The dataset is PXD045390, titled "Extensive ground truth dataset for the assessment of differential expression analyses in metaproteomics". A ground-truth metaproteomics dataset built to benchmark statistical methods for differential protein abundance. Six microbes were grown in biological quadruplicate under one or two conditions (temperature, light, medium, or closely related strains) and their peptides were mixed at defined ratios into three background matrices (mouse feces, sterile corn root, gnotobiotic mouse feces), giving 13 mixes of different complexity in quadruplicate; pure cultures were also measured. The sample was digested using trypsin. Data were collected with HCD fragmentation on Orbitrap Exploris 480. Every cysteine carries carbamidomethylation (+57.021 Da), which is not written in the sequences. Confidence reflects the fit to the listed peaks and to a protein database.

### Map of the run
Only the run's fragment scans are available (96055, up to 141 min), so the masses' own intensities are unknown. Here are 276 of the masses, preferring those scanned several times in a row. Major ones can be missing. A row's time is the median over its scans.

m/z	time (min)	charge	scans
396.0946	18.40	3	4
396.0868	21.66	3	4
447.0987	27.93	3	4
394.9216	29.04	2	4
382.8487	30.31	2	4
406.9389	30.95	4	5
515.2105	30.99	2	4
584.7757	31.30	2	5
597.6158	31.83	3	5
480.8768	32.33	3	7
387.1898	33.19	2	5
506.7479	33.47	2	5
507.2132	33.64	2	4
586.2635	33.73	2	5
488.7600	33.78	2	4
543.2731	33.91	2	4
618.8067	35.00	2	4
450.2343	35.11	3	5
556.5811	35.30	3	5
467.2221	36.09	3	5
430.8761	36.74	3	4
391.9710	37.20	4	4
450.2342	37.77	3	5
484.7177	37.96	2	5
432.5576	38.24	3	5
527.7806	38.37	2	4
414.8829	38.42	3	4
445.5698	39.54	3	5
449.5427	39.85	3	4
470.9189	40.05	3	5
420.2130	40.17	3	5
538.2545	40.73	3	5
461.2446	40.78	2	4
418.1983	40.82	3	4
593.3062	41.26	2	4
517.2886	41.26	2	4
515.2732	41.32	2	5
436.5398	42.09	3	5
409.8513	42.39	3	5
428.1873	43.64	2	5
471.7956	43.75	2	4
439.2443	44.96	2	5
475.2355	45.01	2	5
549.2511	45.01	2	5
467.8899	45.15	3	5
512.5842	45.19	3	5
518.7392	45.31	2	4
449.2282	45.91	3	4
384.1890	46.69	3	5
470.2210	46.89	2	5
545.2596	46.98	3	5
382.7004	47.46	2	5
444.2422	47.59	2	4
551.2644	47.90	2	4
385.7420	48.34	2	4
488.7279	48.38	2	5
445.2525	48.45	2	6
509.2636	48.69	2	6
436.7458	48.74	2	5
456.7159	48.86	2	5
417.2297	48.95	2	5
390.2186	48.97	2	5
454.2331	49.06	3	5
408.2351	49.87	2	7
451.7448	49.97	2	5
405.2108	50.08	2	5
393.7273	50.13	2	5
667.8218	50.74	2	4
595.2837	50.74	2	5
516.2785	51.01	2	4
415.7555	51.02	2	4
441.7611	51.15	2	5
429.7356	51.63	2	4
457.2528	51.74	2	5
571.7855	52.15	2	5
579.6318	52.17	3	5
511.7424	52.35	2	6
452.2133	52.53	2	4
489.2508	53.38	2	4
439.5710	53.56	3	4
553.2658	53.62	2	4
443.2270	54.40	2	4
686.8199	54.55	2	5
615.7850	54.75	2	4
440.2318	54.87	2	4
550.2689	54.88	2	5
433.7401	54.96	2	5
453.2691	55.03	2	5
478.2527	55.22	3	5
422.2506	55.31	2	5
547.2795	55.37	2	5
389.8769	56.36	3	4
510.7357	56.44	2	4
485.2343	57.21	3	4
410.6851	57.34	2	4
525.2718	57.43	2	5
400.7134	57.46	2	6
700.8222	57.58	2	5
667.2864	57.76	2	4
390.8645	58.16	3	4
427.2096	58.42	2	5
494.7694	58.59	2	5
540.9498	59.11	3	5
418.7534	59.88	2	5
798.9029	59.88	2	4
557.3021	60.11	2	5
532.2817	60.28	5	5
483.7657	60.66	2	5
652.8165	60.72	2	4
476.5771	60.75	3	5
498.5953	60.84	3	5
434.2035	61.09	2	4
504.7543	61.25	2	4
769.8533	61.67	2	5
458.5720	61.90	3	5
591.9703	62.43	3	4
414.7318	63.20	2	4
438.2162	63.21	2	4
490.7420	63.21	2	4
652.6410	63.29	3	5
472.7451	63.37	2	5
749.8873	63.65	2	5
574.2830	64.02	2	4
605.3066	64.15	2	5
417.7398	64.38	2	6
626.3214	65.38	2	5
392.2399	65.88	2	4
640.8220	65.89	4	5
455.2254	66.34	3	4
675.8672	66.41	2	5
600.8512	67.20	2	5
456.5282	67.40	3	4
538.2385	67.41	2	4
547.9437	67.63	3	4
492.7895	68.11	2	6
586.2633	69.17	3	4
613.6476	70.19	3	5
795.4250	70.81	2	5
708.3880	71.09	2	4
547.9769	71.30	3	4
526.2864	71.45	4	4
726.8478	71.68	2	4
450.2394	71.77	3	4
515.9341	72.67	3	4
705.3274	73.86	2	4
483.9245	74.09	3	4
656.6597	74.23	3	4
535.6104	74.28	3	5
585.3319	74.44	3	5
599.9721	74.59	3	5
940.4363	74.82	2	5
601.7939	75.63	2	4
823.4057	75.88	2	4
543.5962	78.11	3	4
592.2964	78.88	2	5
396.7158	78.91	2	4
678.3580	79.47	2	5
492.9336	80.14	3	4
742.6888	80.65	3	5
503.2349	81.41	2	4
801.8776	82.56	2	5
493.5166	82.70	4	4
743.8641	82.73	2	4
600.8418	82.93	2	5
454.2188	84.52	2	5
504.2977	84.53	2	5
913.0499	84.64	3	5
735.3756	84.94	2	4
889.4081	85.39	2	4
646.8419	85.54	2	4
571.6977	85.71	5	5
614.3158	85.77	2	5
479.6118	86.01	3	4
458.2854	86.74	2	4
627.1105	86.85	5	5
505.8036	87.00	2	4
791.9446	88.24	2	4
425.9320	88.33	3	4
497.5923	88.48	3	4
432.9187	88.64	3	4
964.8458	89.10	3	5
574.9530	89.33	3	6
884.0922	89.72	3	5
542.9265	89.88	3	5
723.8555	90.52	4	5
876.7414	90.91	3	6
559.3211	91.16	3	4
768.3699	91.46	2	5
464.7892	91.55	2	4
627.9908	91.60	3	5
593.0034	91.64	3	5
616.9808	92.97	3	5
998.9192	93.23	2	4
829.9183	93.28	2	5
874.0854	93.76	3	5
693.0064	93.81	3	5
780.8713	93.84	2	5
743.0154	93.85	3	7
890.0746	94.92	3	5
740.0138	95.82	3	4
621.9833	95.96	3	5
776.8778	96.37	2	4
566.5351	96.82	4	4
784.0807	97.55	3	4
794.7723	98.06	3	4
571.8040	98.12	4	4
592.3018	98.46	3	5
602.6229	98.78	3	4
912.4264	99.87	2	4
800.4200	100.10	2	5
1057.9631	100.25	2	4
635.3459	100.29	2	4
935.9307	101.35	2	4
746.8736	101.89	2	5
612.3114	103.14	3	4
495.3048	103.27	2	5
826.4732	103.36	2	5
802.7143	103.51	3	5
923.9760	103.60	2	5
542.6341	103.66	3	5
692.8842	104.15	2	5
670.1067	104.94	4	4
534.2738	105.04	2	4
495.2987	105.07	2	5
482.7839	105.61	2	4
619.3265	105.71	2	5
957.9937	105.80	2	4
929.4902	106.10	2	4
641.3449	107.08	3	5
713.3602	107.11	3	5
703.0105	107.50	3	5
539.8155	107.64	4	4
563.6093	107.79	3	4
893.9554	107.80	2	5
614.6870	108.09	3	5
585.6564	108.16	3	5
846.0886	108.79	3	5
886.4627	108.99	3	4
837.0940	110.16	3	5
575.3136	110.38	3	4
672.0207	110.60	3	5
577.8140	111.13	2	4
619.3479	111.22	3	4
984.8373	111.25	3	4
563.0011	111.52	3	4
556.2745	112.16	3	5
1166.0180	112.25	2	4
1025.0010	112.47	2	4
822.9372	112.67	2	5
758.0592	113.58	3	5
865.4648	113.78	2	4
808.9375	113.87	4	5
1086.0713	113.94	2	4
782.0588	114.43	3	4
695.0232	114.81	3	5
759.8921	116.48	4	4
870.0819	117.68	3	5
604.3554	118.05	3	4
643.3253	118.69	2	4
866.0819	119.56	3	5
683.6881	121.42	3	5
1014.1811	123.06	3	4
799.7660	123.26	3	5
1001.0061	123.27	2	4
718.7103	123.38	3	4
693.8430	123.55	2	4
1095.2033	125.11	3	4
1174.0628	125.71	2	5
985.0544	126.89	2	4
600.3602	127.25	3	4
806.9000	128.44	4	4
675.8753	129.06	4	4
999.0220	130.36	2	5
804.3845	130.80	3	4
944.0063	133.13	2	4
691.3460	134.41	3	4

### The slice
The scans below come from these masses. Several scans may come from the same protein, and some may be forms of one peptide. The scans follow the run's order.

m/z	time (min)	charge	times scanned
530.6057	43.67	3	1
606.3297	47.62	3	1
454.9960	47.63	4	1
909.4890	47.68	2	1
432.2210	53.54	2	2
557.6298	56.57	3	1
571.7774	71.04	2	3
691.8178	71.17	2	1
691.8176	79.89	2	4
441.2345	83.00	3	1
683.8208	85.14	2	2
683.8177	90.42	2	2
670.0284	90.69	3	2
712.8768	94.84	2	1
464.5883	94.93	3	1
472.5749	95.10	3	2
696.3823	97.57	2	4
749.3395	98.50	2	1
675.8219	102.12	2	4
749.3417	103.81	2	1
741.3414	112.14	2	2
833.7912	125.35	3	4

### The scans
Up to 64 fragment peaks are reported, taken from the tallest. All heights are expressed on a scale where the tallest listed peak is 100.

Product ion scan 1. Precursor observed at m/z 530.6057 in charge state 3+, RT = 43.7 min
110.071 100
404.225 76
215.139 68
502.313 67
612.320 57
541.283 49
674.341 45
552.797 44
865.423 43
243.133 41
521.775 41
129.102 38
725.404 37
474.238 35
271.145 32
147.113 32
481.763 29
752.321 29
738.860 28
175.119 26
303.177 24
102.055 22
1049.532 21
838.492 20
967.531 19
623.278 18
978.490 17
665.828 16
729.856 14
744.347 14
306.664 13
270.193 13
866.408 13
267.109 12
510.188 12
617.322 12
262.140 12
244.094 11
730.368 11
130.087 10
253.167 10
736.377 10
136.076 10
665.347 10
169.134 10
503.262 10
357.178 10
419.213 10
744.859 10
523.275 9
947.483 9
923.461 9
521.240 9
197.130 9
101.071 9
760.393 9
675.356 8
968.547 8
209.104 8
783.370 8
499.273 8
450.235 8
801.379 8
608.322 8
Fragment annotation: 102.055 (immonium E), 110.071 (immonium H), 175.119 (y1), 209.104 (internal-AH), 215.139 (a2), 243.133 (b2), 244.094 (internal-EN), 262.140 (y5-H2O++), 267.109 (internal-EH), 271.145 (y5++), 303.177 (y3), 306.664 (y6++), 357.178 (b3), 404.225 (y4), 523.275 (y5-H2O), 541.283 (y5), 552.797 (y10++), 608.322 (y11-H2O++), 612.320 (y6), 617.322 (y11++), 623.278 (b5), 665.828 (y12-NH3++), 674.341 (y12++), 725.404 (y7), 729.856 (y13-H2O++), 738.860 (y13++), 752.321 (b6), 838.492 (y8), 967.531 (y9), 978.490 (b8), 1049.532 (b9)
Top hit: LENEHEIIAHTAGR - very strong
From: Translation initiation factor IF-1 (infA, Q1MLP3, Rhizobium johnstonii)

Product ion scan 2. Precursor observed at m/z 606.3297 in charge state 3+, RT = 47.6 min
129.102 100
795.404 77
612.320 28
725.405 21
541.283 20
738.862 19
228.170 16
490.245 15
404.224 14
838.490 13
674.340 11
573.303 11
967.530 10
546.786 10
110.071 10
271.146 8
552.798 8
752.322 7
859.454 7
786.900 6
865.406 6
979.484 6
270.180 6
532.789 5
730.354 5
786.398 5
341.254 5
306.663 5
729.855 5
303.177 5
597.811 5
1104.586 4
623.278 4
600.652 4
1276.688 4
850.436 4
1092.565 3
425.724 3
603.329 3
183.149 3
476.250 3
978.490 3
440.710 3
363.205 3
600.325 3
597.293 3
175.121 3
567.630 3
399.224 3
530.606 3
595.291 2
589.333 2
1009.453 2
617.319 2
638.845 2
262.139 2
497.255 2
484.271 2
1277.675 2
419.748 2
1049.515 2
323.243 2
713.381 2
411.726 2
Relative to scan 1, the neutral mass is about 227.17 Da heavier. Recurring here: scan 1's y6++, y7, y8, y9, y10++, y11++, y12++ and y13++. Shifted by that mass: that scan's b5 to 850.436 (b7 here), b6 to 979.484 (b8 here), b9 to 1276.688 (b11 here).
Fragment annotation: 110.071 (immonium H), 175.121 (y1), 228.170 (b2), 262.139 (y5-H2O++), 271.146 (y5++), 303.177 (y3), 306.663 (y6++), 323.243 (b3-H2O), 341.254 (b3), 363.205 (y7++), 404.224 (y4), 419.748 (y8++), 425.724 (b7++), 484.271 (y9++), 490.245 (b8++), 530.606 (y14+++), 541.283 (y5), 546.786 (b9++), 552.798 (y10++), 573.303 (y15+++), 595.291 (y6-NH3), 600.325 (parent-H2O+++), 600.652 (parent-NH3+++), 603.329 (b10++), 612.320 (y6), 617.319 (y11++), 638.845 (b11++), 674.340 (y12++), 713.381 (b6), 725.405 (y7), 729.855 (y13-H2O++), 730.354 (y13-NH3++), 738.862 (y13++), 786.398 (y14-H2O++), 786.900 (y14-H2O++ isotope), 795.404 (y14++), 838.490 (y8), 850.436 (b7), 859.454 (y15++), 967.530 (y9), 979.484 (b8), 1092.565 (b9), 1104.586 (y10), 1276.688 (b11)
Top hit: VKLENEHEIIAHTAGR - very strong
From: Translation initiation factor IF-1 (infA, Q1MLP3, Rhizobium johnstonii)

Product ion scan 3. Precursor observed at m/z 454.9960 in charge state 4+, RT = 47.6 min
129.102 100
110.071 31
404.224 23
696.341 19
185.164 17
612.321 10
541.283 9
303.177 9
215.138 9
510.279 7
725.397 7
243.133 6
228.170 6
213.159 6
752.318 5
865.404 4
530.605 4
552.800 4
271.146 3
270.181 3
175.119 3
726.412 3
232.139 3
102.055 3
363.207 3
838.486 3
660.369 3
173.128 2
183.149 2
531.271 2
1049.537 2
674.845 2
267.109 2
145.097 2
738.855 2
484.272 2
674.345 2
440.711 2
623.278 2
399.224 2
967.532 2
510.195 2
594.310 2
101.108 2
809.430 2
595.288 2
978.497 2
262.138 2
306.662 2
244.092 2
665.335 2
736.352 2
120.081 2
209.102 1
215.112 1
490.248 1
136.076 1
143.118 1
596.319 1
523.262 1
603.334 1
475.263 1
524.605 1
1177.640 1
Same neutral mass as scan 2, at another charge and at about the same time. Shared peaks include scan 2's y7++, y8, y9, y9++, y10++, y12++, y13++ and y14+++.
Fragment annotation: 101.108 (immonium K), 102.055 (immonium E), 110.071 (immonium H), 175.119 (y1), 215.112 (y2-NH3), 228.170 (b2), 232.139 (y2), 262.138 (y5-H2O++), 271.146 (y5++), 303.177 (y3), 306.662 (y6++), 363.207 (y7++), 404.224 (y4), 475.263 (y9-H2O++), 484.272 (y9++), 490.248 (b8++), 510.195 (internal-ENEH), 530.605 (y14+++), 541.283 (y5), 552.800 (y10++), 594.310 (y6-H2O), 595.288 (y6-NH3), 603.334 (b10++), 612.321 (y6), 665.335 (y12-H2O++), 674.345 (y12++), 674.845 (y12++ isotope), 725.397 (y7), 738.855 (y13++), 838.486 (y8), 967.532 (y9)
Top hit: VKLENEHEIIAHTAGR - very strong
From: Translation initiation factor IF-1 (infA, Q1MLP3, Rhizobium johnstonii)

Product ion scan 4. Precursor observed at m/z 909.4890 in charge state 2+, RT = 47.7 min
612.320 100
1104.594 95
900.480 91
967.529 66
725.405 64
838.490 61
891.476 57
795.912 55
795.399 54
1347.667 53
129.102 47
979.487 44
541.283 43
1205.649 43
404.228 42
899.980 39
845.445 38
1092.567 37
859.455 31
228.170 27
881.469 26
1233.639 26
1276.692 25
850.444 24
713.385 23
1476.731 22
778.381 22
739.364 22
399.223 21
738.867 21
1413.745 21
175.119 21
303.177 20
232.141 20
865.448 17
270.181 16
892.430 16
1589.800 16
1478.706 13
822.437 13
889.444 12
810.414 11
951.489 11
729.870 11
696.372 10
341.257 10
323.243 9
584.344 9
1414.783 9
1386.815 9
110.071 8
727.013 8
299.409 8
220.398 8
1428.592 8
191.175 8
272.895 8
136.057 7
Fragment annotation: 110.071 (immonium H), 175.119 (y1), 228.170 (b2), 232.141 (y2), 303.177 (y3), 323.243 (b3-H2O), 341.257 (b3), 404.228 (y4), 541.283 (y5), 584.344 (b5), 612.320 (y6), 713.385 (b6), 725.405 (y7), 729.870 (y13-H2O++), 738.867 (y13++), 739.364 (y13++ isotope), 795.399 (y14++), 838.490 (y8), 850.444 (b7), 859.455 (y15++), 899.980 (parent-H2O++), 900.480 (parent-NH3++), 951.489 (a8), 967.529 (y9), 979.487 (b8), 1092.567 (b9), 1104.594 (y10), 1205.649 (b10), 1233.639 (y11), 1276.692 (b11), 1347.667 (y12), 1413.745 (b12), 1476.731 (y13), 1589.800 (y14)
Top hit: VKLENEHEIIAHTAGR selected as M+1 - very strong
From: Translation initiation factor IF-1 (infA, Q1MLP3, Rhizobium johnstonii)

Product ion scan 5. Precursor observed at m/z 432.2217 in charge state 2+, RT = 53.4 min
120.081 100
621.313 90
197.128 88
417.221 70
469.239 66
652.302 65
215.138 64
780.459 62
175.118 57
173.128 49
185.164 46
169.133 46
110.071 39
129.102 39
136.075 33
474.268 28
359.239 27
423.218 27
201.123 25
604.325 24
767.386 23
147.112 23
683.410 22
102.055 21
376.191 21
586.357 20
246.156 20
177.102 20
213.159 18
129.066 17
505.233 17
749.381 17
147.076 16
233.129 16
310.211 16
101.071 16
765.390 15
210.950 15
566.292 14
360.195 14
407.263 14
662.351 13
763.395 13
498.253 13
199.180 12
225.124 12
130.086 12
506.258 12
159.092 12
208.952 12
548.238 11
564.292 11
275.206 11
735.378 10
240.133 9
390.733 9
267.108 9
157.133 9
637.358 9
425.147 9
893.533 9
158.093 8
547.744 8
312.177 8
Fragment annotation: 102.055 (a1), 120.081 (immonium F), 158.093 (y1-NH3), 175.118 (y1), 215.138 (a2), 225.124 (b2-H2O), 360.195 (y4), 417.221 (y5), 423.218 (parent-H2O++), 564.292 (y6), 621.313 (y7)
Top hit: EIGFGGAGR - moderate / LEGFGNAR - very weak
Different peptides fit this precursor.
Another precursor seems to contribute: KQPDPAPVIPPPVDKK (4+), giving 147.112 (y1), 275.206 (y2), 469.239 (b4), 566.292 (b5), 586.357 (y5), 683.410 (y6), 780.459 (y7)

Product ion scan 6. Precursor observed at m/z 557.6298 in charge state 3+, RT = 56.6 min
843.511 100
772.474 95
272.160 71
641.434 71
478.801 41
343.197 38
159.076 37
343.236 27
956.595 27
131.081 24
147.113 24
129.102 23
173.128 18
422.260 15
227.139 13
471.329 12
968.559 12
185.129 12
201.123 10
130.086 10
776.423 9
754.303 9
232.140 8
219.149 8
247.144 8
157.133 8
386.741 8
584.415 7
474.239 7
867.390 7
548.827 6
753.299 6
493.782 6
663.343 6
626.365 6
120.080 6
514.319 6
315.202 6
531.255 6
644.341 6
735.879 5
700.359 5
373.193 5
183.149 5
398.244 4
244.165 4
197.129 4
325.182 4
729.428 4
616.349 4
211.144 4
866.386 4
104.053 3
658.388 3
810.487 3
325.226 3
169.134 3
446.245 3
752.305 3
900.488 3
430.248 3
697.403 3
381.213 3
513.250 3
Fragment annotation: 173.128 (a2), 201.123 (b2), 232.140 (y2), 244.165 (a3), 272.160 (b3), 700.359 (y13++), 735.879 (y14++)
Top hit: TVAPVNVESGKIEDGR - weak
From: non-reducing end alpha-L-arabinofuranosidase (A4U53_32530, A0A179BDU3, Rhizobium leguminosarum), if the peptide is right
Another precursor seems to contribute: SALAMGLKPVK (2+), giving 147.113 (y1), 159.076 (b2), 343.197 (b4), 343.236 (y3), 471.329 (y4), 474.239 (b5), 531.255 (b6), 584.415 (y5), 641.434 (y6), 644.341 (b7), 772.474 (y7), 843.511 (y8), 956.595 (y9), 968.559 (b10)

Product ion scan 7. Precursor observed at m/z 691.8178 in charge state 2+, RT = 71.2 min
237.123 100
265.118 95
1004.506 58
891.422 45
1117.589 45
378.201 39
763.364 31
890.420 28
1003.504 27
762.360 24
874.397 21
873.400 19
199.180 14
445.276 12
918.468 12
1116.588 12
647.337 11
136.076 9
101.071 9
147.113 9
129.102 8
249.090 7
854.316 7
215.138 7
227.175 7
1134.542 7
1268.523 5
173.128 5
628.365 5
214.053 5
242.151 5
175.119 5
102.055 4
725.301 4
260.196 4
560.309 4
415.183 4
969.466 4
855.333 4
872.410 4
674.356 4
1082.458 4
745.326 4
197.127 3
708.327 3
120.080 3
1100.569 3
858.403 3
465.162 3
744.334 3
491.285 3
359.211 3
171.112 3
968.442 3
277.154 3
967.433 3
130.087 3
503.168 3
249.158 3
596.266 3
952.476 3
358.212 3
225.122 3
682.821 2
Fragment annotation: 175.119 (y1), 249.090 (b2), 465.162 (b4), 682.821 (parent-H2O++), 708.327 (y6), 918.468 (y8), 1134.542 (y10)
Top hit: TM(ox)TDPLGDM(ox)LTR - strong
From: Small ribosomal subunit protein uS8 (rpsH, Q1MIC7, Rhizobium johnstonii)
Another precursor seems to contribute: TYLLQDSDGQIK (2+), giving 147.113 (y1), 260.196 (y2), 265.118 (b2), 378.201 (b3), 445.276 (y4), 491.285 (b4), 647.337 (y6), 762.360 (y7), 890.420 (y8), 1003.504 (y9), 1116.588 (y10)

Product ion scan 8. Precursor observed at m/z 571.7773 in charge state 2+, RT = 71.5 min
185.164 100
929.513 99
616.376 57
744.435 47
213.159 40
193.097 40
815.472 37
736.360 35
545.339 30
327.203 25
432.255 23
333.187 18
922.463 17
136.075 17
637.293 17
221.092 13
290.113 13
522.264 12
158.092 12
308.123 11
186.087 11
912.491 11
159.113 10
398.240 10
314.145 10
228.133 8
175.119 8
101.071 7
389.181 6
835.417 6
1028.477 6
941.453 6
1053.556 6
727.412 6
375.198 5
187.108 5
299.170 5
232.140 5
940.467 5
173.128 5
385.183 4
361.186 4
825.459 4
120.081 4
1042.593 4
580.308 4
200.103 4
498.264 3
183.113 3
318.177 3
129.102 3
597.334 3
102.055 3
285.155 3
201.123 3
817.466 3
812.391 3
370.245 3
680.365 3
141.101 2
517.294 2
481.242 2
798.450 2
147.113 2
Fragment annotation: 120.081 (immonium F), 129.102 (y1-H2O), 136.075 (immonium Y), 147.113 (y1), 187.108 (y2-NH3), 193.097 (a2), 221.092 (b2), 290.113 (b3-H2O), 308.123 (b3), 318.177 (y3), 375.198 (y4), 389.181 (b4-H2O), 522.264 (y5), 637.293 (y6), 736.360 (y7), 922.463 (y9)
Top hit: GYSVVDFGNGK - very strong
From: Small ribosomal subunit protein uS8 (rpsH, Q1MIC7, Rhizobium johnstonii)
Another precursor seems to contribute: VINAQALVTGR (2+), giving 175.119 (y1), 213.159 (b2), 232.140 (y2), 327.203 (b3), 333.187 (y3), 398.240 (b4), 432.255 (y4), 545.339 (y5), 597.334 (b6), 616.376 (y6), 744.435 (y7), 815.472 (y8), 929.513 (y9), 1042.593 (y10)

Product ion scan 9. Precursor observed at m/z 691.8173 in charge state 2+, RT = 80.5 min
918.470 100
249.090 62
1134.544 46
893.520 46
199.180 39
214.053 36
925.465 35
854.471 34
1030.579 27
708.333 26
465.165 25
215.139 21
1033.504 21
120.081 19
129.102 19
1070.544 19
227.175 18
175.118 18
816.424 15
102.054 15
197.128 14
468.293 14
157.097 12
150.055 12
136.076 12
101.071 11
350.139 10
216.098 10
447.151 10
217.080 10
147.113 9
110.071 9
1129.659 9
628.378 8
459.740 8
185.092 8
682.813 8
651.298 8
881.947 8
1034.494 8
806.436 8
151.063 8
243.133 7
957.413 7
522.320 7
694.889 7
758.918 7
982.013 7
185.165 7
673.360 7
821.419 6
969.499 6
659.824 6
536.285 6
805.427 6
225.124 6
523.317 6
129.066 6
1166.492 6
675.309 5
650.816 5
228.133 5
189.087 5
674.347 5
The same precursor as scan 7, but 9 min later. The peaks in common include that scan's b2, b4, y1, y6, y8 and y10.
Fragment annotation: 175.118 (y1), 185.092 (b2-CH4SO), 249.090 (b2), 350.139 (b3), 447.151 (b4-H2O), 459.740 (y8++), 465.165 (b4), 536.285 (y4), 675.309 (b6), 682.813 (parent-H2O++), 708.333 (y6), 821.419 (y7), 854.471 (y8-CH4SO), 918.470 (y8), 969.499 (y9-CH4SO), 1033.504 (y9), 1070.544 (y10-CH4SO), 1134.544 (y10)
Top hit: TM(ox)TDPLGDM(ox)LTR - very strong
From: Small ribosomal subunit protein uS8 (rpsH, Q1MIC7, Rhizobium johnstonii)

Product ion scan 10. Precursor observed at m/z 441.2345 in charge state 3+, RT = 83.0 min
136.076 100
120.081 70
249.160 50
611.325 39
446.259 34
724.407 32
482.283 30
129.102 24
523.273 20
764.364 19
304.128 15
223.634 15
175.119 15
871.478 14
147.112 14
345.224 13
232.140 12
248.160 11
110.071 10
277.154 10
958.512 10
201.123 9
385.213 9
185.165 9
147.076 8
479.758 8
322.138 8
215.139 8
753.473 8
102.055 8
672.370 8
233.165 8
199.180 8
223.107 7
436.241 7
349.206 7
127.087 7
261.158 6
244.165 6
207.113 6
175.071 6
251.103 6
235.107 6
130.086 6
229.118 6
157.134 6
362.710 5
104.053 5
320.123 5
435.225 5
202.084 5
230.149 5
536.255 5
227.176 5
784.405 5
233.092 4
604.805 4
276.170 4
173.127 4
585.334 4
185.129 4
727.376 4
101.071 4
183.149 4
Fragment annotation: 102.055 (immonium E), 110.071 (immonium H), 120.081 (immonium F), 136.076 (immonium Y), 147.076 (internal-SS-CO), 175.071 (internal-SS), 175.119 (y1), 207.113 (internal-SF-CO), 223.107 (internal-YS-CO), 232.140 (y2), 233.092 (internal-YS-H2O), 233.165 (internal-FL-CO), 235.107 (internal-SF), 249.160 (a2), 251.103 (internal-YS), 261.158 (internal-FL), 277.154 (b2), 304.128 (internal-SSF-H2O), 322.138 (internal-SSF), 345.224 (y3), 362.710 (y6++), 435.225 (internal-SSFL), 436.241 (y7++), 479.758 (y8++), 482.283 (y4), 523.273 (y9++), 604.805 (y10++), 611.325 (y5), 724.407 (y6), 871.478 (y7), 958.512 (y8)
Top hit: LYSSFLEHLGR - very strong
From: non-reducing end alpha-L-arabinofuranosidase (A4U53_32530, A0A179BDU3, Rhizobium leguminosarum)
Another precursor seems to contribute: FKMELDIPTTK (3+), giving 147.112 (y1), 248.160 (y2), 276.170 (b2), 349.206 (y3), 446.259 (y4), 536.255 (b4), 764.364 (b6)

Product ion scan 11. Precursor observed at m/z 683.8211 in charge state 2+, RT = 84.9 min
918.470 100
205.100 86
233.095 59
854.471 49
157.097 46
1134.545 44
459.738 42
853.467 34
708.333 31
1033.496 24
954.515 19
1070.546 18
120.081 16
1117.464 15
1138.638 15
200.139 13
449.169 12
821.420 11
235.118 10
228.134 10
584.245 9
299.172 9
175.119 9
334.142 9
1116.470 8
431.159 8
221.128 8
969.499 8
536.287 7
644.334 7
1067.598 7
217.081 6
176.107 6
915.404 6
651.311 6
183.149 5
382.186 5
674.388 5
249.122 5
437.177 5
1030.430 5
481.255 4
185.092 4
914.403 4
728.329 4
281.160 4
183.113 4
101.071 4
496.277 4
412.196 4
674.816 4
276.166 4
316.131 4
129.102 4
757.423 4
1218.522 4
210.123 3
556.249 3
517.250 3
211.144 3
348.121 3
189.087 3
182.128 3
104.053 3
Compared with scan 9, this peptide measures about 15.99 Da lighter. Shared peaks include scan 9's y1, y4, y6, y7, y8, y8++, y9 and y10. Moved by the same mass: scan 9's b2 to 233.095, b3 to 334.142, b4 to 449.169.
Fragment annotation: 104.053 (immonium M), 175.119 (y1), 183.149 (internal-PL-CO), 189.087 (internal-TD-CO), 205.100 (a2), 211.144 (internal-PL), 217.081 (internal-TD), 233.095 (b2), 276.166 (y2), 316.131 (b3-H2O), 334.142 (b3), 348.121 (internal-MTD), 431.159 (b4-H2O), 449.169 (b4), 459.738 (y8++), 517.250 (y9++), 536.287 (y4), 644.334 (y6-CH4SO), 651.311 (y5), 674.816 (parent-H2O++), 708.333 (y6), 757.423 (y7-CH4SO), 821.420 (y7), 854.471 (y8-CH4SO), 918.470 (y8), 969.499 (y9-CH4SO), 1033.496 (y9), 1070.546 (y10-CH4SO), 1134.545 (y10)
Top hit: TMTDPLGDM(ox)LTR - very strong
From: Small ribosomal subunit protein uS8 (rpsH, Q1MIC7, Rhizobium johnstonii)
Another precursor seems to contribute: QVAITPAPQWVR (2+), giving 228.134 (b2), 299.172 (b3), 853.467 (y7), 954.515 (y8), 1067.598 (y9), 1138.638 (y10)

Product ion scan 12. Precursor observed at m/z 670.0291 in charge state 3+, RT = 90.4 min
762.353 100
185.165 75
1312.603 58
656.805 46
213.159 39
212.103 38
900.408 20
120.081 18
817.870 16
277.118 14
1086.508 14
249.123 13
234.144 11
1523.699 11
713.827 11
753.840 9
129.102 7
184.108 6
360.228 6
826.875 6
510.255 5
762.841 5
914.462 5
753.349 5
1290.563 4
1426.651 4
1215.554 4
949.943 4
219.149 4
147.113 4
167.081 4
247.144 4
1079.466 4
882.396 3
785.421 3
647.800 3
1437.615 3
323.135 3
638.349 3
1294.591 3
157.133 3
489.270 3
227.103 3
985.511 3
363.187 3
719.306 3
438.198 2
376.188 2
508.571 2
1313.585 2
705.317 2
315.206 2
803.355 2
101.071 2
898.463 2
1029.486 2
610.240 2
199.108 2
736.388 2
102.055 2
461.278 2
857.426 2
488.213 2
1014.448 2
Fragment annotation: 102.055 (immonium E), 129.102 (y1-H2O), 147.113 (y1), 185.165 (a2), 213.159 (b2), 736.388 (y6), 898.463 (y16++)
Top hit: VLAGDKVLVEM(ox)TPYDLTK - weak
From: Translation initiation factor IF-1 (infA, Q1MLP3, Rhizobium johnstonii), if the peptide is right

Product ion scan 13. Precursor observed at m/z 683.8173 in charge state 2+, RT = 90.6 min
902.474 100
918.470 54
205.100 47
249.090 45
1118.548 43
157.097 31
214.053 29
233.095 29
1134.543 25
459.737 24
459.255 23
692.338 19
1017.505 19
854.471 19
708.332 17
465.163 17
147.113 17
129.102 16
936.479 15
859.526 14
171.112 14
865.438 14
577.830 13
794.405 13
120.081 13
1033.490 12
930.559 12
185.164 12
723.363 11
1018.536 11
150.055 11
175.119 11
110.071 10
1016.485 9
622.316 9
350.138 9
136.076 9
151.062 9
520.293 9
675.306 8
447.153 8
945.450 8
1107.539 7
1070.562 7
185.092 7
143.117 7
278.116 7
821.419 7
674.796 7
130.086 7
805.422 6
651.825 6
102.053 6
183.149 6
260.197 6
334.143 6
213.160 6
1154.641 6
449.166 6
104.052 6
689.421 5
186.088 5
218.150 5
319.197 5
Compared with scan 9, the neutral mass is about 16.00 Da lighter. The peaks in common include scan 9's b2, b3, b4, b6 and y1. Moved by the same mass: scan 9's y4 to 520.293, y6 to 692.338, y7 to 805.422, y8 to 902.474, y9 to 1017.505.
Fragment annotation: 104.052 (immonium M), 175.119 (y1), 185.092 (b2-CH4SO), 249.090 (b2), 350.138 (b3), 447.153 (b4-H2O), 465.163 (b4), 520.293 (y4), 651.825 (parent-CH4SO++), 675.306 (b6), 692.338 (y6), 805.422 (y7), 902.474 (y8), 1017.505 (y9), 1118.548 (y10)
Top hit: TM(ox)TDPLGDMLTR - very strong
From: Small ribosomal subunit protein uS8 (rpsH, Q1MIC7, Rhizobium johnstonii)
Another precursor seems to contribute: VAVSTDGTVDAVAAATYPASGK (3+), giving 147.113 (y1), 171.112 (b2), 459.255 (y5), 622.316 (y6), 723.363 (y7), 794.405 (y8), 865.438 (y9), 936.479 (y10), 945.450 (b10), 1016.485 (b11)

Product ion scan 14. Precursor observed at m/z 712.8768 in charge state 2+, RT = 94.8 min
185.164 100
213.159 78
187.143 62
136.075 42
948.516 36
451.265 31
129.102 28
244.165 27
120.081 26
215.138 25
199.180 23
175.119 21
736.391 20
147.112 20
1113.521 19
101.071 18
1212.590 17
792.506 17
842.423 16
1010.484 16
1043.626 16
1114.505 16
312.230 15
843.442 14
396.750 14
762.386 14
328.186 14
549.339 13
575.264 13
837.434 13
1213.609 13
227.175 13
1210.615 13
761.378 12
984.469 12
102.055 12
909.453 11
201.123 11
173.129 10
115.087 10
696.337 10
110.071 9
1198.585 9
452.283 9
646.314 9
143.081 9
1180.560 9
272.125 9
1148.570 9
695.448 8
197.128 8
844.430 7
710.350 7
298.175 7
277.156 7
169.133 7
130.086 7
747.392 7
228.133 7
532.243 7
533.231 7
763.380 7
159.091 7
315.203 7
Fragment annotation: 102.055 (immonium E), 129.102 (y1-H2O), 130.086 (y1-NH3), 136.075 (immonium Y), 147.112 (y1), 185.164 (a2), 213.159 (b2), 312.230 (b3), 736.391 (y6), 837.434 (y7), 984.469 (y8), 1113.521 (y9), 1212.590 (y10)
Top hit: VLVEM(ox)TPYDLTK - strong
From: Translation initiation factor IF-1 (infA, Q1MLP3, Rhizobium johnstonii)

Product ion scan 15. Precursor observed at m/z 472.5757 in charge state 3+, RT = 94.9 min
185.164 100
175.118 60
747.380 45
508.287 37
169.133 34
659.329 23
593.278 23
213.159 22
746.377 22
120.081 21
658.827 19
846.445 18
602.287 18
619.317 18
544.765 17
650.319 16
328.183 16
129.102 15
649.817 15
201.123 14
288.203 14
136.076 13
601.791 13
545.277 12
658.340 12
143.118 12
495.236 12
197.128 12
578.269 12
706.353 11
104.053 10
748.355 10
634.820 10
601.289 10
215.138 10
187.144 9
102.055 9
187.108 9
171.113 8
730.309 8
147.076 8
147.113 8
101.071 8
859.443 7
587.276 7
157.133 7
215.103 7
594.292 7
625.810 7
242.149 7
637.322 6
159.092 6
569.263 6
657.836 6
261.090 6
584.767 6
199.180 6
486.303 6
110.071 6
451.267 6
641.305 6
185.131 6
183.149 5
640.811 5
Fragment annotation: 101.071 (immonium Q), 136.076 (immonium Y), 175.118 (y1), 185.164 (a2), 187.108 (internal-DV-CO), 213.159 (b2), 215.103 (internal-DV), 242.149 (internal-LQ), 288.203 (y2), 328.183 (b3), 451.267 (y3), 495.236 (y8++), 508.287 (y4), 544.765 (y9++), 593.278 (y10-H2O++), 602.287 (y10++), 649.817 (y11-H2O++), 650.319 (y11-NH3++), 658.827 (y11++), 659.329 (y11++ isotope), 730.309 (y6-H2O)
Top hit: VLDVLQSEGYIR plus an aluminium ion in place of three protons (+23.958 Da), site not determined - strong
From: Small ribosomal subunit protein uS8 (rpsH, Q1MIC7, Rhizobium johnstonii)

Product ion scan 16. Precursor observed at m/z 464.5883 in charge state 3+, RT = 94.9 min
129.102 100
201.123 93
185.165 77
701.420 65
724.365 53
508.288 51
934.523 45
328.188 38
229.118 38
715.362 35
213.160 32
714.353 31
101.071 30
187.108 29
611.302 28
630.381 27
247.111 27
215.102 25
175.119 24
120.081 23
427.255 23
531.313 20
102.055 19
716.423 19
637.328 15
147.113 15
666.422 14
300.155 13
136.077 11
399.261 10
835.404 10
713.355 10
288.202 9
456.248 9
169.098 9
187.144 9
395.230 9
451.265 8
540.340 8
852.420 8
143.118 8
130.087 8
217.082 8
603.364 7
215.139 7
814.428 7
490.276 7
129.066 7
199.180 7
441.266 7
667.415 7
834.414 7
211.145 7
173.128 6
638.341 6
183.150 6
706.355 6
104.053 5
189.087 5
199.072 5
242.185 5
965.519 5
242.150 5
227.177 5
Against scan 15, this peptide measures about 23.96 Da lighter. Shared peaks include that scan's b2, b3, y1, y2, y3 and y4.
Fragment annotation: 101.071 (immonium Q), 102.055 (immonium E), 136.077 (immonium Y), 175.119 (y1), 185.165 (a2), 213.160 (b2), 288.202 (y2), 328.188 (b3), 399.261 (a4), 427.255 (b4), 451.265 (y3), 456.248 (internal-DVLQ), 490.276 (y4-H2O), 508.288 (y4), 540.340 (b5), 637.328 (y5), 638.341 (y11-NH3++), 706.355 (y6-H2O), 724.365 (y6), 834.414 (y7-H2O), 835.404 (y7-NH3), 852.420 (y7)
Top hit: VLDVLQSEGYIR - very strong
From: Small ribosomal subunit protein uS8 (rpsH, Q1MIC7, Rhizobium johnstonii)
Another precursor seems to contribute: VDLKPLISETFK (3+), giving 147.113 (y1), 215.102 (b2), 395.230 (y3), 611.302 (y5), 666.422 (b6), 934.523 (y8)

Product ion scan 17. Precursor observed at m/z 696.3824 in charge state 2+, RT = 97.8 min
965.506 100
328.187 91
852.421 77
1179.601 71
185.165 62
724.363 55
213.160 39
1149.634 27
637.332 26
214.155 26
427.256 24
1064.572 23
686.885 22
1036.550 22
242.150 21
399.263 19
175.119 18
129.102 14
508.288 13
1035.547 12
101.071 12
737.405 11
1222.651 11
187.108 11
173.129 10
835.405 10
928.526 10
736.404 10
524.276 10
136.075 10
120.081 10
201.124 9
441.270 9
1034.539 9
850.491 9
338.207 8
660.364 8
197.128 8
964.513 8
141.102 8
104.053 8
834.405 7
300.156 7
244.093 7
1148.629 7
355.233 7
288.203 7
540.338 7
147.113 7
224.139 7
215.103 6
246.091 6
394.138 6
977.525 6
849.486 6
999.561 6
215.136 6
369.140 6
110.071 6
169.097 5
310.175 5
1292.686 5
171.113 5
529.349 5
Same neutral mass as scan 16, at another charge, but 3 min later. Recurring here: that scan's b4, b5, y1, y2, y4, y5, y6 and y7.
Fragment annotation: 101.071 (immonium Q), 136.075 (immonium Y), 175.119 (y1), 185.165 (a2), 187.108 (internal-DV-CO), 213.160 (b2), 215.103 (internal-DV), 288.203 (y2), 310.175 (b3-H2O), 328.187 (b3), 399.263 (a4), 427.256 (b4), 441.270 (internal-LDVL), 508.288 (y4), 524.276 (y9-NH3++), 540.338 (b5), 637.332 (y5), 724.363 (y6), 834.405 (y7-H2O), 852.421 (y7), 965.506 (y8), 1064.572 (y9), 1179.601 (y10), 1292.686 (y11)
Top hit: VLDVLQSEGYIR - very strong
From: Small ribosomal subunit protein uS8 (rpsH, Q1MIC7, Rhizobium johnstonii)
Another precursor seems to contribute: QLLADLVAQQYK (2+), giving 147.113 (y1), 242.150 (b2), 355.233 (b3), 736.404 (y6), 849.486 (y7), 964.513 (y8), 1035.547 (y9), 1148.629 (y10)

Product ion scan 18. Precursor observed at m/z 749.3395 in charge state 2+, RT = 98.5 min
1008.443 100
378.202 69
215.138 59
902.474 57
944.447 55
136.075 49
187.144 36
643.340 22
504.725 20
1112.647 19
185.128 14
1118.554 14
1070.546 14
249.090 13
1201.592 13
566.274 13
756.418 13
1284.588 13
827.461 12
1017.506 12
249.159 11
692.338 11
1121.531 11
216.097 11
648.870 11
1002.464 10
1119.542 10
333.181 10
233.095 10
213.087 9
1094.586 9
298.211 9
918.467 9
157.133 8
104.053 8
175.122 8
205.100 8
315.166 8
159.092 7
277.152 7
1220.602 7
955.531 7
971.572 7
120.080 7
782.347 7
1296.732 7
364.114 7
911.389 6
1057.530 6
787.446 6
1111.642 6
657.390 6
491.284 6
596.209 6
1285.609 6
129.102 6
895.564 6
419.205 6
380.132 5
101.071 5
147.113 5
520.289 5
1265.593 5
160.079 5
Relative to scan 13, the neutral mass is about 131.04 Da heavier. The peaks in common include that scan's y1, y4, y6, y8, y9 and y10. Moved by the same mass: that scan's b2 to 380.132 (b3 here), b4 to 596.209 (b5 here).
Fragment annotation: 104.053 (immonium M), 175.122 (y1), 205.100 (a2), 233.095 (b2), 380.132 (b3), 520.289 (y4), 596.209 (b5), 692.338 (y6), 902.474 (y8), 1017.506 (y9), 1118.554 (y10), 1201.592 (y11-CH4SO), 1265.593 (y11)
Top hit: MTM(ox)TDPLGDMLTR - moderate / M(ox)TMTDPLGDMLTR - very weak
These differ only in where the modification sits.
From: Small ribosomal subunit protein uS8 (rpsH, Q1MIC7, Rhizobium johnstonii)
Another precursor seems to contribute: TLYLPETDFPM(ox)R (2+), giving 215.138 (b2), 378.202 (b3), 419.205 (y3), 491.284 (b4), 566.274 (y4), 782.347 (y6), 911.389 (y7), 1008.443 (y8), 1121.531 (y9), 1284.588 (y10)

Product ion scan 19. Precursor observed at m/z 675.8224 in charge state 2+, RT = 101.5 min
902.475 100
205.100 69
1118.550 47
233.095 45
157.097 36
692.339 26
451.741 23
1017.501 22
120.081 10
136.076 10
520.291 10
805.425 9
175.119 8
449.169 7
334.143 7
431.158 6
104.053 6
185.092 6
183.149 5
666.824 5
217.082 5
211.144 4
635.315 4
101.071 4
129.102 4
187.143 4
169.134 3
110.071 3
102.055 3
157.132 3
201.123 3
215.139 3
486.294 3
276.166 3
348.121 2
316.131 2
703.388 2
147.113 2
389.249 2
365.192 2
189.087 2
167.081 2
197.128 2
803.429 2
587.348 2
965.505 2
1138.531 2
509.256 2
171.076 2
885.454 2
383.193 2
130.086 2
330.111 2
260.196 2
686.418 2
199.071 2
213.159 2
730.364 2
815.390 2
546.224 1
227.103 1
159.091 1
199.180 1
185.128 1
Against scan 13, the neutral mass is about 15.99 Da lighter. The peaks in common include that scan's y1, y4, y6, y7, y8, y9 and y10. Moved by the same mass: scan 13's b2 to 233.095, b3 to 334.143, b4 to 449.169.
Fragment annotation: 104.053 (immonium M), 175.119 (y1), 183.149 (internal-PL-CO), 187.143 (internal-LT-CO), 189.087 (internal-TD-CO), 197.128 (internal-LT-H2O), 199.071 (internal-TD-H2O), 205.100 (a2), 211.144 (internal-PL), 215.139 (internal-LT), 217.082 (internal-TD), 233.095 (b2), 276.166 (y2), 316.131 (b3-H2O), 330.111 (internal-MTD-H2O), 334.143 (b3), 348.121 (internal-MTD), 383.193 (internal-DPLG), 389.249 (y3), 431.158 (b4-H2O), 449.169 (b4), 451.741 (y8++), 509.256 (y9++), 520.291 (y4), 546.224 (b5), 635.315 (y5), 666.824 (parent-H2O++), 692.339 (y6), 805.425 (y7), 885.454 (y8-NH3), 902.475 (y8), 1017.501 (y9), 1118.550 (y10)
Top hit: TMTDPLGDMLTR - very strong
From: Small ribosomal subunit protein uS8 (rpsH, Q1MIC7, Rhizobium johnstonii)

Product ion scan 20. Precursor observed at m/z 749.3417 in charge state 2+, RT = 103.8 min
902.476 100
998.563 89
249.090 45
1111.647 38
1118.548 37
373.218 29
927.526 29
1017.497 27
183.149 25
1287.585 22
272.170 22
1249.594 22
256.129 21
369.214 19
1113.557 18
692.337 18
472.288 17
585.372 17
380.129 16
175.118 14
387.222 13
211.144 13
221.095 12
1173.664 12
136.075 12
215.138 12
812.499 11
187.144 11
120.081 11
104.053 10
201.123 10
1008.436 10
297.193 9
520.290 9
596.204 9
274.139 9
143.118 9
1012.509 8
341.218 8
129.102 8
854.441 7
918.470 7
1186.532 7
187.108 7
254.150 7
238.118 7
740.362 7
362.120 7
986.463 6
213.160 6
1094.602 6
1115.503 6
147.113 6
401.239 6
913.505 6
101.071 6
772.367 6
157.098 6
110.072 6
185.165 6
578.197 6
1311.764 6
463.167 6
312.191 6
Compared with scan 13, the neutral mass is about 131.05 Da heavier. Shared peaks include scan 13's y1, y4, y6, y8, y9 and y10. Shifted by that mass: scan 13's b2 to 380.129 (b3 here), b4 to 596.204 (b5 here).
Fragment annotation: 104.053 (immonium M), 175.118 (y1), 221.095 (a2), 249.090 (b2), 362.120 (b3-H2O), 380.129 (b3), 463.167 (b4-H2O), 520.290 (y4), 578.197 (b5-H2O), 596.204 (b5), 692.337 (y6), 902.476 (y8), 1017.497 (y9), 1118.548 (y10), 1249.594 (y11)
Top hit: M(ox)TMTDPLGDMLTR - very strong
From: Small ribosomal subunit protein uS8 (rpsH, Q1MIC7, Rhizobium johnstonii)
Another precursor seems to contribute: VSSLIADNLIVTPR (2+), giving 187.108 (b2), 272.170 (y2), 274.139 (b3), 373.218 (y3), 387.222 (b4), 472.288 (y4), 585.372 (y5), 812.499 (y7), 927.526 (y8), 998.563 (y9), 1111.647 (y10), 1311.764 (y12)

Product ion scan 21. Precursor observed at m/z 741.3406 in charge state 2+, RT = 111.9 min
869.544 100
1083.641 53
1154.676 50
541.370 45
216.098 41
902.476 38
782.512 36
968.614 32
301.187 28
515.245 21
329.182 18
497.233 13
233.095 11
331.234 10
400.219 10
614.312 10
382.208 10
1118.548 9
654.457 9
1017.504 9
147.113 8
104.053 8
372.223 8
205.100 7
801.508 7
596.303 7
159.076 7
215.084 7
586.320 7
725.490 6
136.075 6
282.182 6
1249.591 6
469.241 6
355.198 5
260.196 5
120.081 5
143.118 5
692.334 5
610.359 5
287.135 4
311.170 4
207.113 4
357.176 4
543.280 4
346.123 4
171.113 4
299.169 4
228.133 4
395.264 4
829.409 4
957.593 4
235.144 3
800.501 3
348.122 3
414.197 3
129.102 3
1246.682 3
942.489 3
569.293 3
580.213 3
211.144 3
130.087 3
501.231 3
Against scan 20, the neutral mass is about 16.00 Da lighter. Shared peaks include that scan's y6, y8, y9, y10 and y11. Shifted by that mass: scan 20's b2 to 233.095, b5 to 580.213.
Fragment annotation: 104.053 (immonium M), 205.100 (a2), 215.084 (b2-H2O), 233.095 (b2), 346.123 (b3-H2O), 372.223 (y3-NH3), 580.213 (b5), 692.334 (y6), 902.476 (y8), 1017.504 (y9), 1118.548 (y10), 1249.591 (y11)
Top hit: MTMTDPLGDMLTR - strong
From: Small ribosomal subunit protein uS8 (rpsH, Q1MIC7, Rhizobium johnstonii)
Another precursor seems to contribute: TGGLADVSGALPIALK (2+), giving 147.113 (y1), 159.076 (b2), 216.098 (b3), 260.196 (y2), 329.182 (b4), 331.234 (y3), 400.219 (b5), 515.245 (b6), 541.370 (y5), 614.312 (b7), 654.457 (y6), 725.490 (y7), 782.512 (y8), 829.409 (b10), 869.544 (y9), 942.489 (b11), 968.614 (y10), 1083.641 (y11), 1154.676 (y12)

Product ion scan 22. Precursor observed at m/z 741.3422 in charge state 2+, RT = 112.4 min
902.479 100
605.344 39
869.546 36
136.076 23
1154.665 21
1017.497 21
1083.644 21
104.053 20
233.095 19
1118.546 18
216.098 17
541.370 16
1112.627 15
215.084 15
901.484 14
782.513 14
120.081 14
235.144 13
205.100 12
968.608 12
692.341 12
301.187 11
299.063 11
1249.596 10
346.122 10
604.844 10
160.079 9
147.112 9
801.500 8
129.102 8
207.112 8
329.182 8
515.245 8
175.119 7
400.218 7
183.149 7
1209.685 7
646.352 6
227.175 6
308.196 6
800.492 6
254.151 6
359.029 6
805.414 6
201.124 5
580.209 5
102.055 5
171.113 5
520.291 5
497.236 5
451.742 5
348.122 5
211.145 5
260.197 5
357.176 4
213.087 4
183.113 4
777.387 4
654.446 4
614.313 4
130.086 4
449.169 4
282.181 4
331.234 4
Same precursor as scan 21 and at about the same time. Shared peaks include that scan's b2, b5, y6, y8, y9, y10 and y11.
Fragment annotation: 104.053 (immonium M), 175.119 (y1), 205.100 (a2), 215.084 (b2-H2O), 233.095 (b2), 346.122 (b3-H2O), 348.122 (internal-MTD), 449.169 (internal-TMTD), 451.742 (y8++), 520.291 (y4), 580.209 (b5), 692.341 (y6), 805.414 (y7), 902.479 (y8), 1017.497 (y9), 1118.546 (y10), 1249.596 (y11)
Top hit: MTMTDPLGDMLTR - very strong
From: Small ribosomal subunit protein uS8 (rpsH, Q1MIC7, Rhizobium johnstonii)
Another precursor seems to contribute: TGGLADVSGALPIALK (2+), giving 147.112 (y1), 216.098 (b3), 260.197 (y2), 329.182 (b4), 331.234 (y3), 400.218 (b5), 515.245 (b6), 541.370 (y5), 614.313 (b7), 782.513 (y8), 869.546 (y9), 968.608 (y10), 1083.644 (y11)

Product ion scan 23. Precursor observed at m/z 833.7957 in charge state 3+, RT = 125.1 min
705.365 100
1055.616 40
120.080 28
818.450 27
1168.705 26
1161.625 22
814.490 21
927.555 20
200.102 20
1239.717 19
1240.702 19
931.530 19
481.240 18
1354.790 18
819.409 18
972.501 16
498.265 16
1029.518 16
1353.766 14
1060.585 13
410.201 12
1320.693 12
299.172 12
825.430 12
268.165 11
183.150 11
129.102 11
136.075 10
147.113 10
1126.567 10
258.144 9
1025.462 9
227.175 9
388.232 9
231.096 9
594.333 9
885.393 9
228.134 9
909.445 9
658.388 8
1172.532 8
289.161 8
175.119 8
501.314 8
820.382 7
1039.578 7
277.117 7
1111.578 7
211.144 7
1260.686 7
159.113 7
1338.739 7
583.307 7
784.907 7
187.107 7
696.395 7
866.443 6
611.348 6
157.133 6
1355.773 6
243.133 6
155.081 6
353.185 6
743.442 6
Fragment annotation: 120.080 (immonium F), 175.119 (y1), 268.165 (internal-PGI), 353.185 (y6++), 583.307 (b5), 696.395 (b6), 705.365 (y6), 784.907 (b14++), 818.450 (y7), 825.430 (b7), 931.530 (y8), 972.501 (b8), 1060.585 (y9), 1126.567 (b10), 1161.625 (y10), 1260.686 (y11), 1320.693 (b12-H2O), 1338.739 (b12), 1355.773 (y12-H2O)
Top hit: PKEEVLEFPGIVTELLPNATFR - strong
From: Translation initiation factor IF-1 (infA, Q1MLP3, Rhizobium johnstonii)
Another precursor seems to contribute: GAALNAIQIAELLVNR (2+), giving 200.102 (b3), 289.161 (y2), 388.232 (y3), 498.265 (b6), 501.314 (y4), 611.348 (b7), 743.442 (y6), 927.555 (y8), 1055.616 (y9), 1168.705 (y10)

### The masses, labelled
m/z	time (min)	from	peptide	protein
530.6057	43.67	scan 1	LENEHEIIAHTAGR	infA
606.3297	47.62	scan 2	VKLENEHEIIAHTAGR	infA
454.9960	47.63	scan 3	VKLENEHEIIAHTAGR	infA
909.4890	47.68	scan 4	VKLENEHEIIAHTAGR selected as M+1	infA
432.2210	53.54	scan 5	EIGFGGAGR (uncertain)	-
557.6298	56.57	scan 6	TVAPVNVESGKIEDGR (uncertain)	non-reducing end alpha-L-arabinofuranosidase (A0A179BDU3), if the peptide is right
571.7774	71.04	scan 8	GYSVVDFGNGK	rpsH
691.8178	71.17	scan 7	TM(ox)TDPLGDM(ox)LTR	rpsH
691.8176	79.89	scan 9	TM(ox)TDPLGDM(ox)LTR	rpsH
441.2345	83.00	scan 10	LYSSFLEHLGR	non-reducing end alpha-L-arabinofuranosidase (A0A179BDU3)
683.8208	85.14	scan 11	TMTDPLGDM(ox)LTR	rpsH
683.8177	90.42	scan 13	TM(ox)TDPLGDMLTR	rpsH
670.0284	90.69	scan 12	VLAGDKVLVEM(ox)TPYDLTK (uncertain)	infA, if the peptide is right
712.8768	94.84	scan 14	VLVEM(ox)TPYDLTK	infA
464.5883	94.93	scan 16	VLDVLQSEGYIR	rpsH
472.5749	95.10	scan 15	VLDVLQSEGYIR plus an aluminium ion in place of three protons (+23.958 Da), site not determined	rpsH
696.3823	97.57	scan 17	VLDVLQSEGYIR	rpsH
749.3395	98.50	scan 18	MTM(ox)TDPLGDMLTR (site uncertain)	rpsH
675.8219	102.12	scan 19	TMTDPLGDMLTR	rpsH
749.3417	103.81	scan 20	M(ox)TMTDPLGDMLTR	rpsH
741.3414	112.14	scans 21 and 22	MTMTDPLGDMLTR	rpsH
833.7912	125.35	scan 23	PKEEVLEFPGIVTELLPNATFR	infA

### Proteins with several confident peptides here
- Scans 1, 2, 3, 4, 14 and 23: 4 peptides of Translation initiation factor IF-1 (infA, Q1MLP3, Rhizobium johnstonii). These scans cover residues 2-39 and 53-64 of its 72 residues. Scan 12 may belong here too.
- Scans 7, 8, 9, 11, 13, 15, 16, 17, 18, 19, 20, 21 and 22: 4 peptides of Small ribosomal subunit protein uS8 (rpsH, Q1MIC7, Rhizobium johnstonii). These scans cover residues 1-13 and 36-58 of its 132 residues.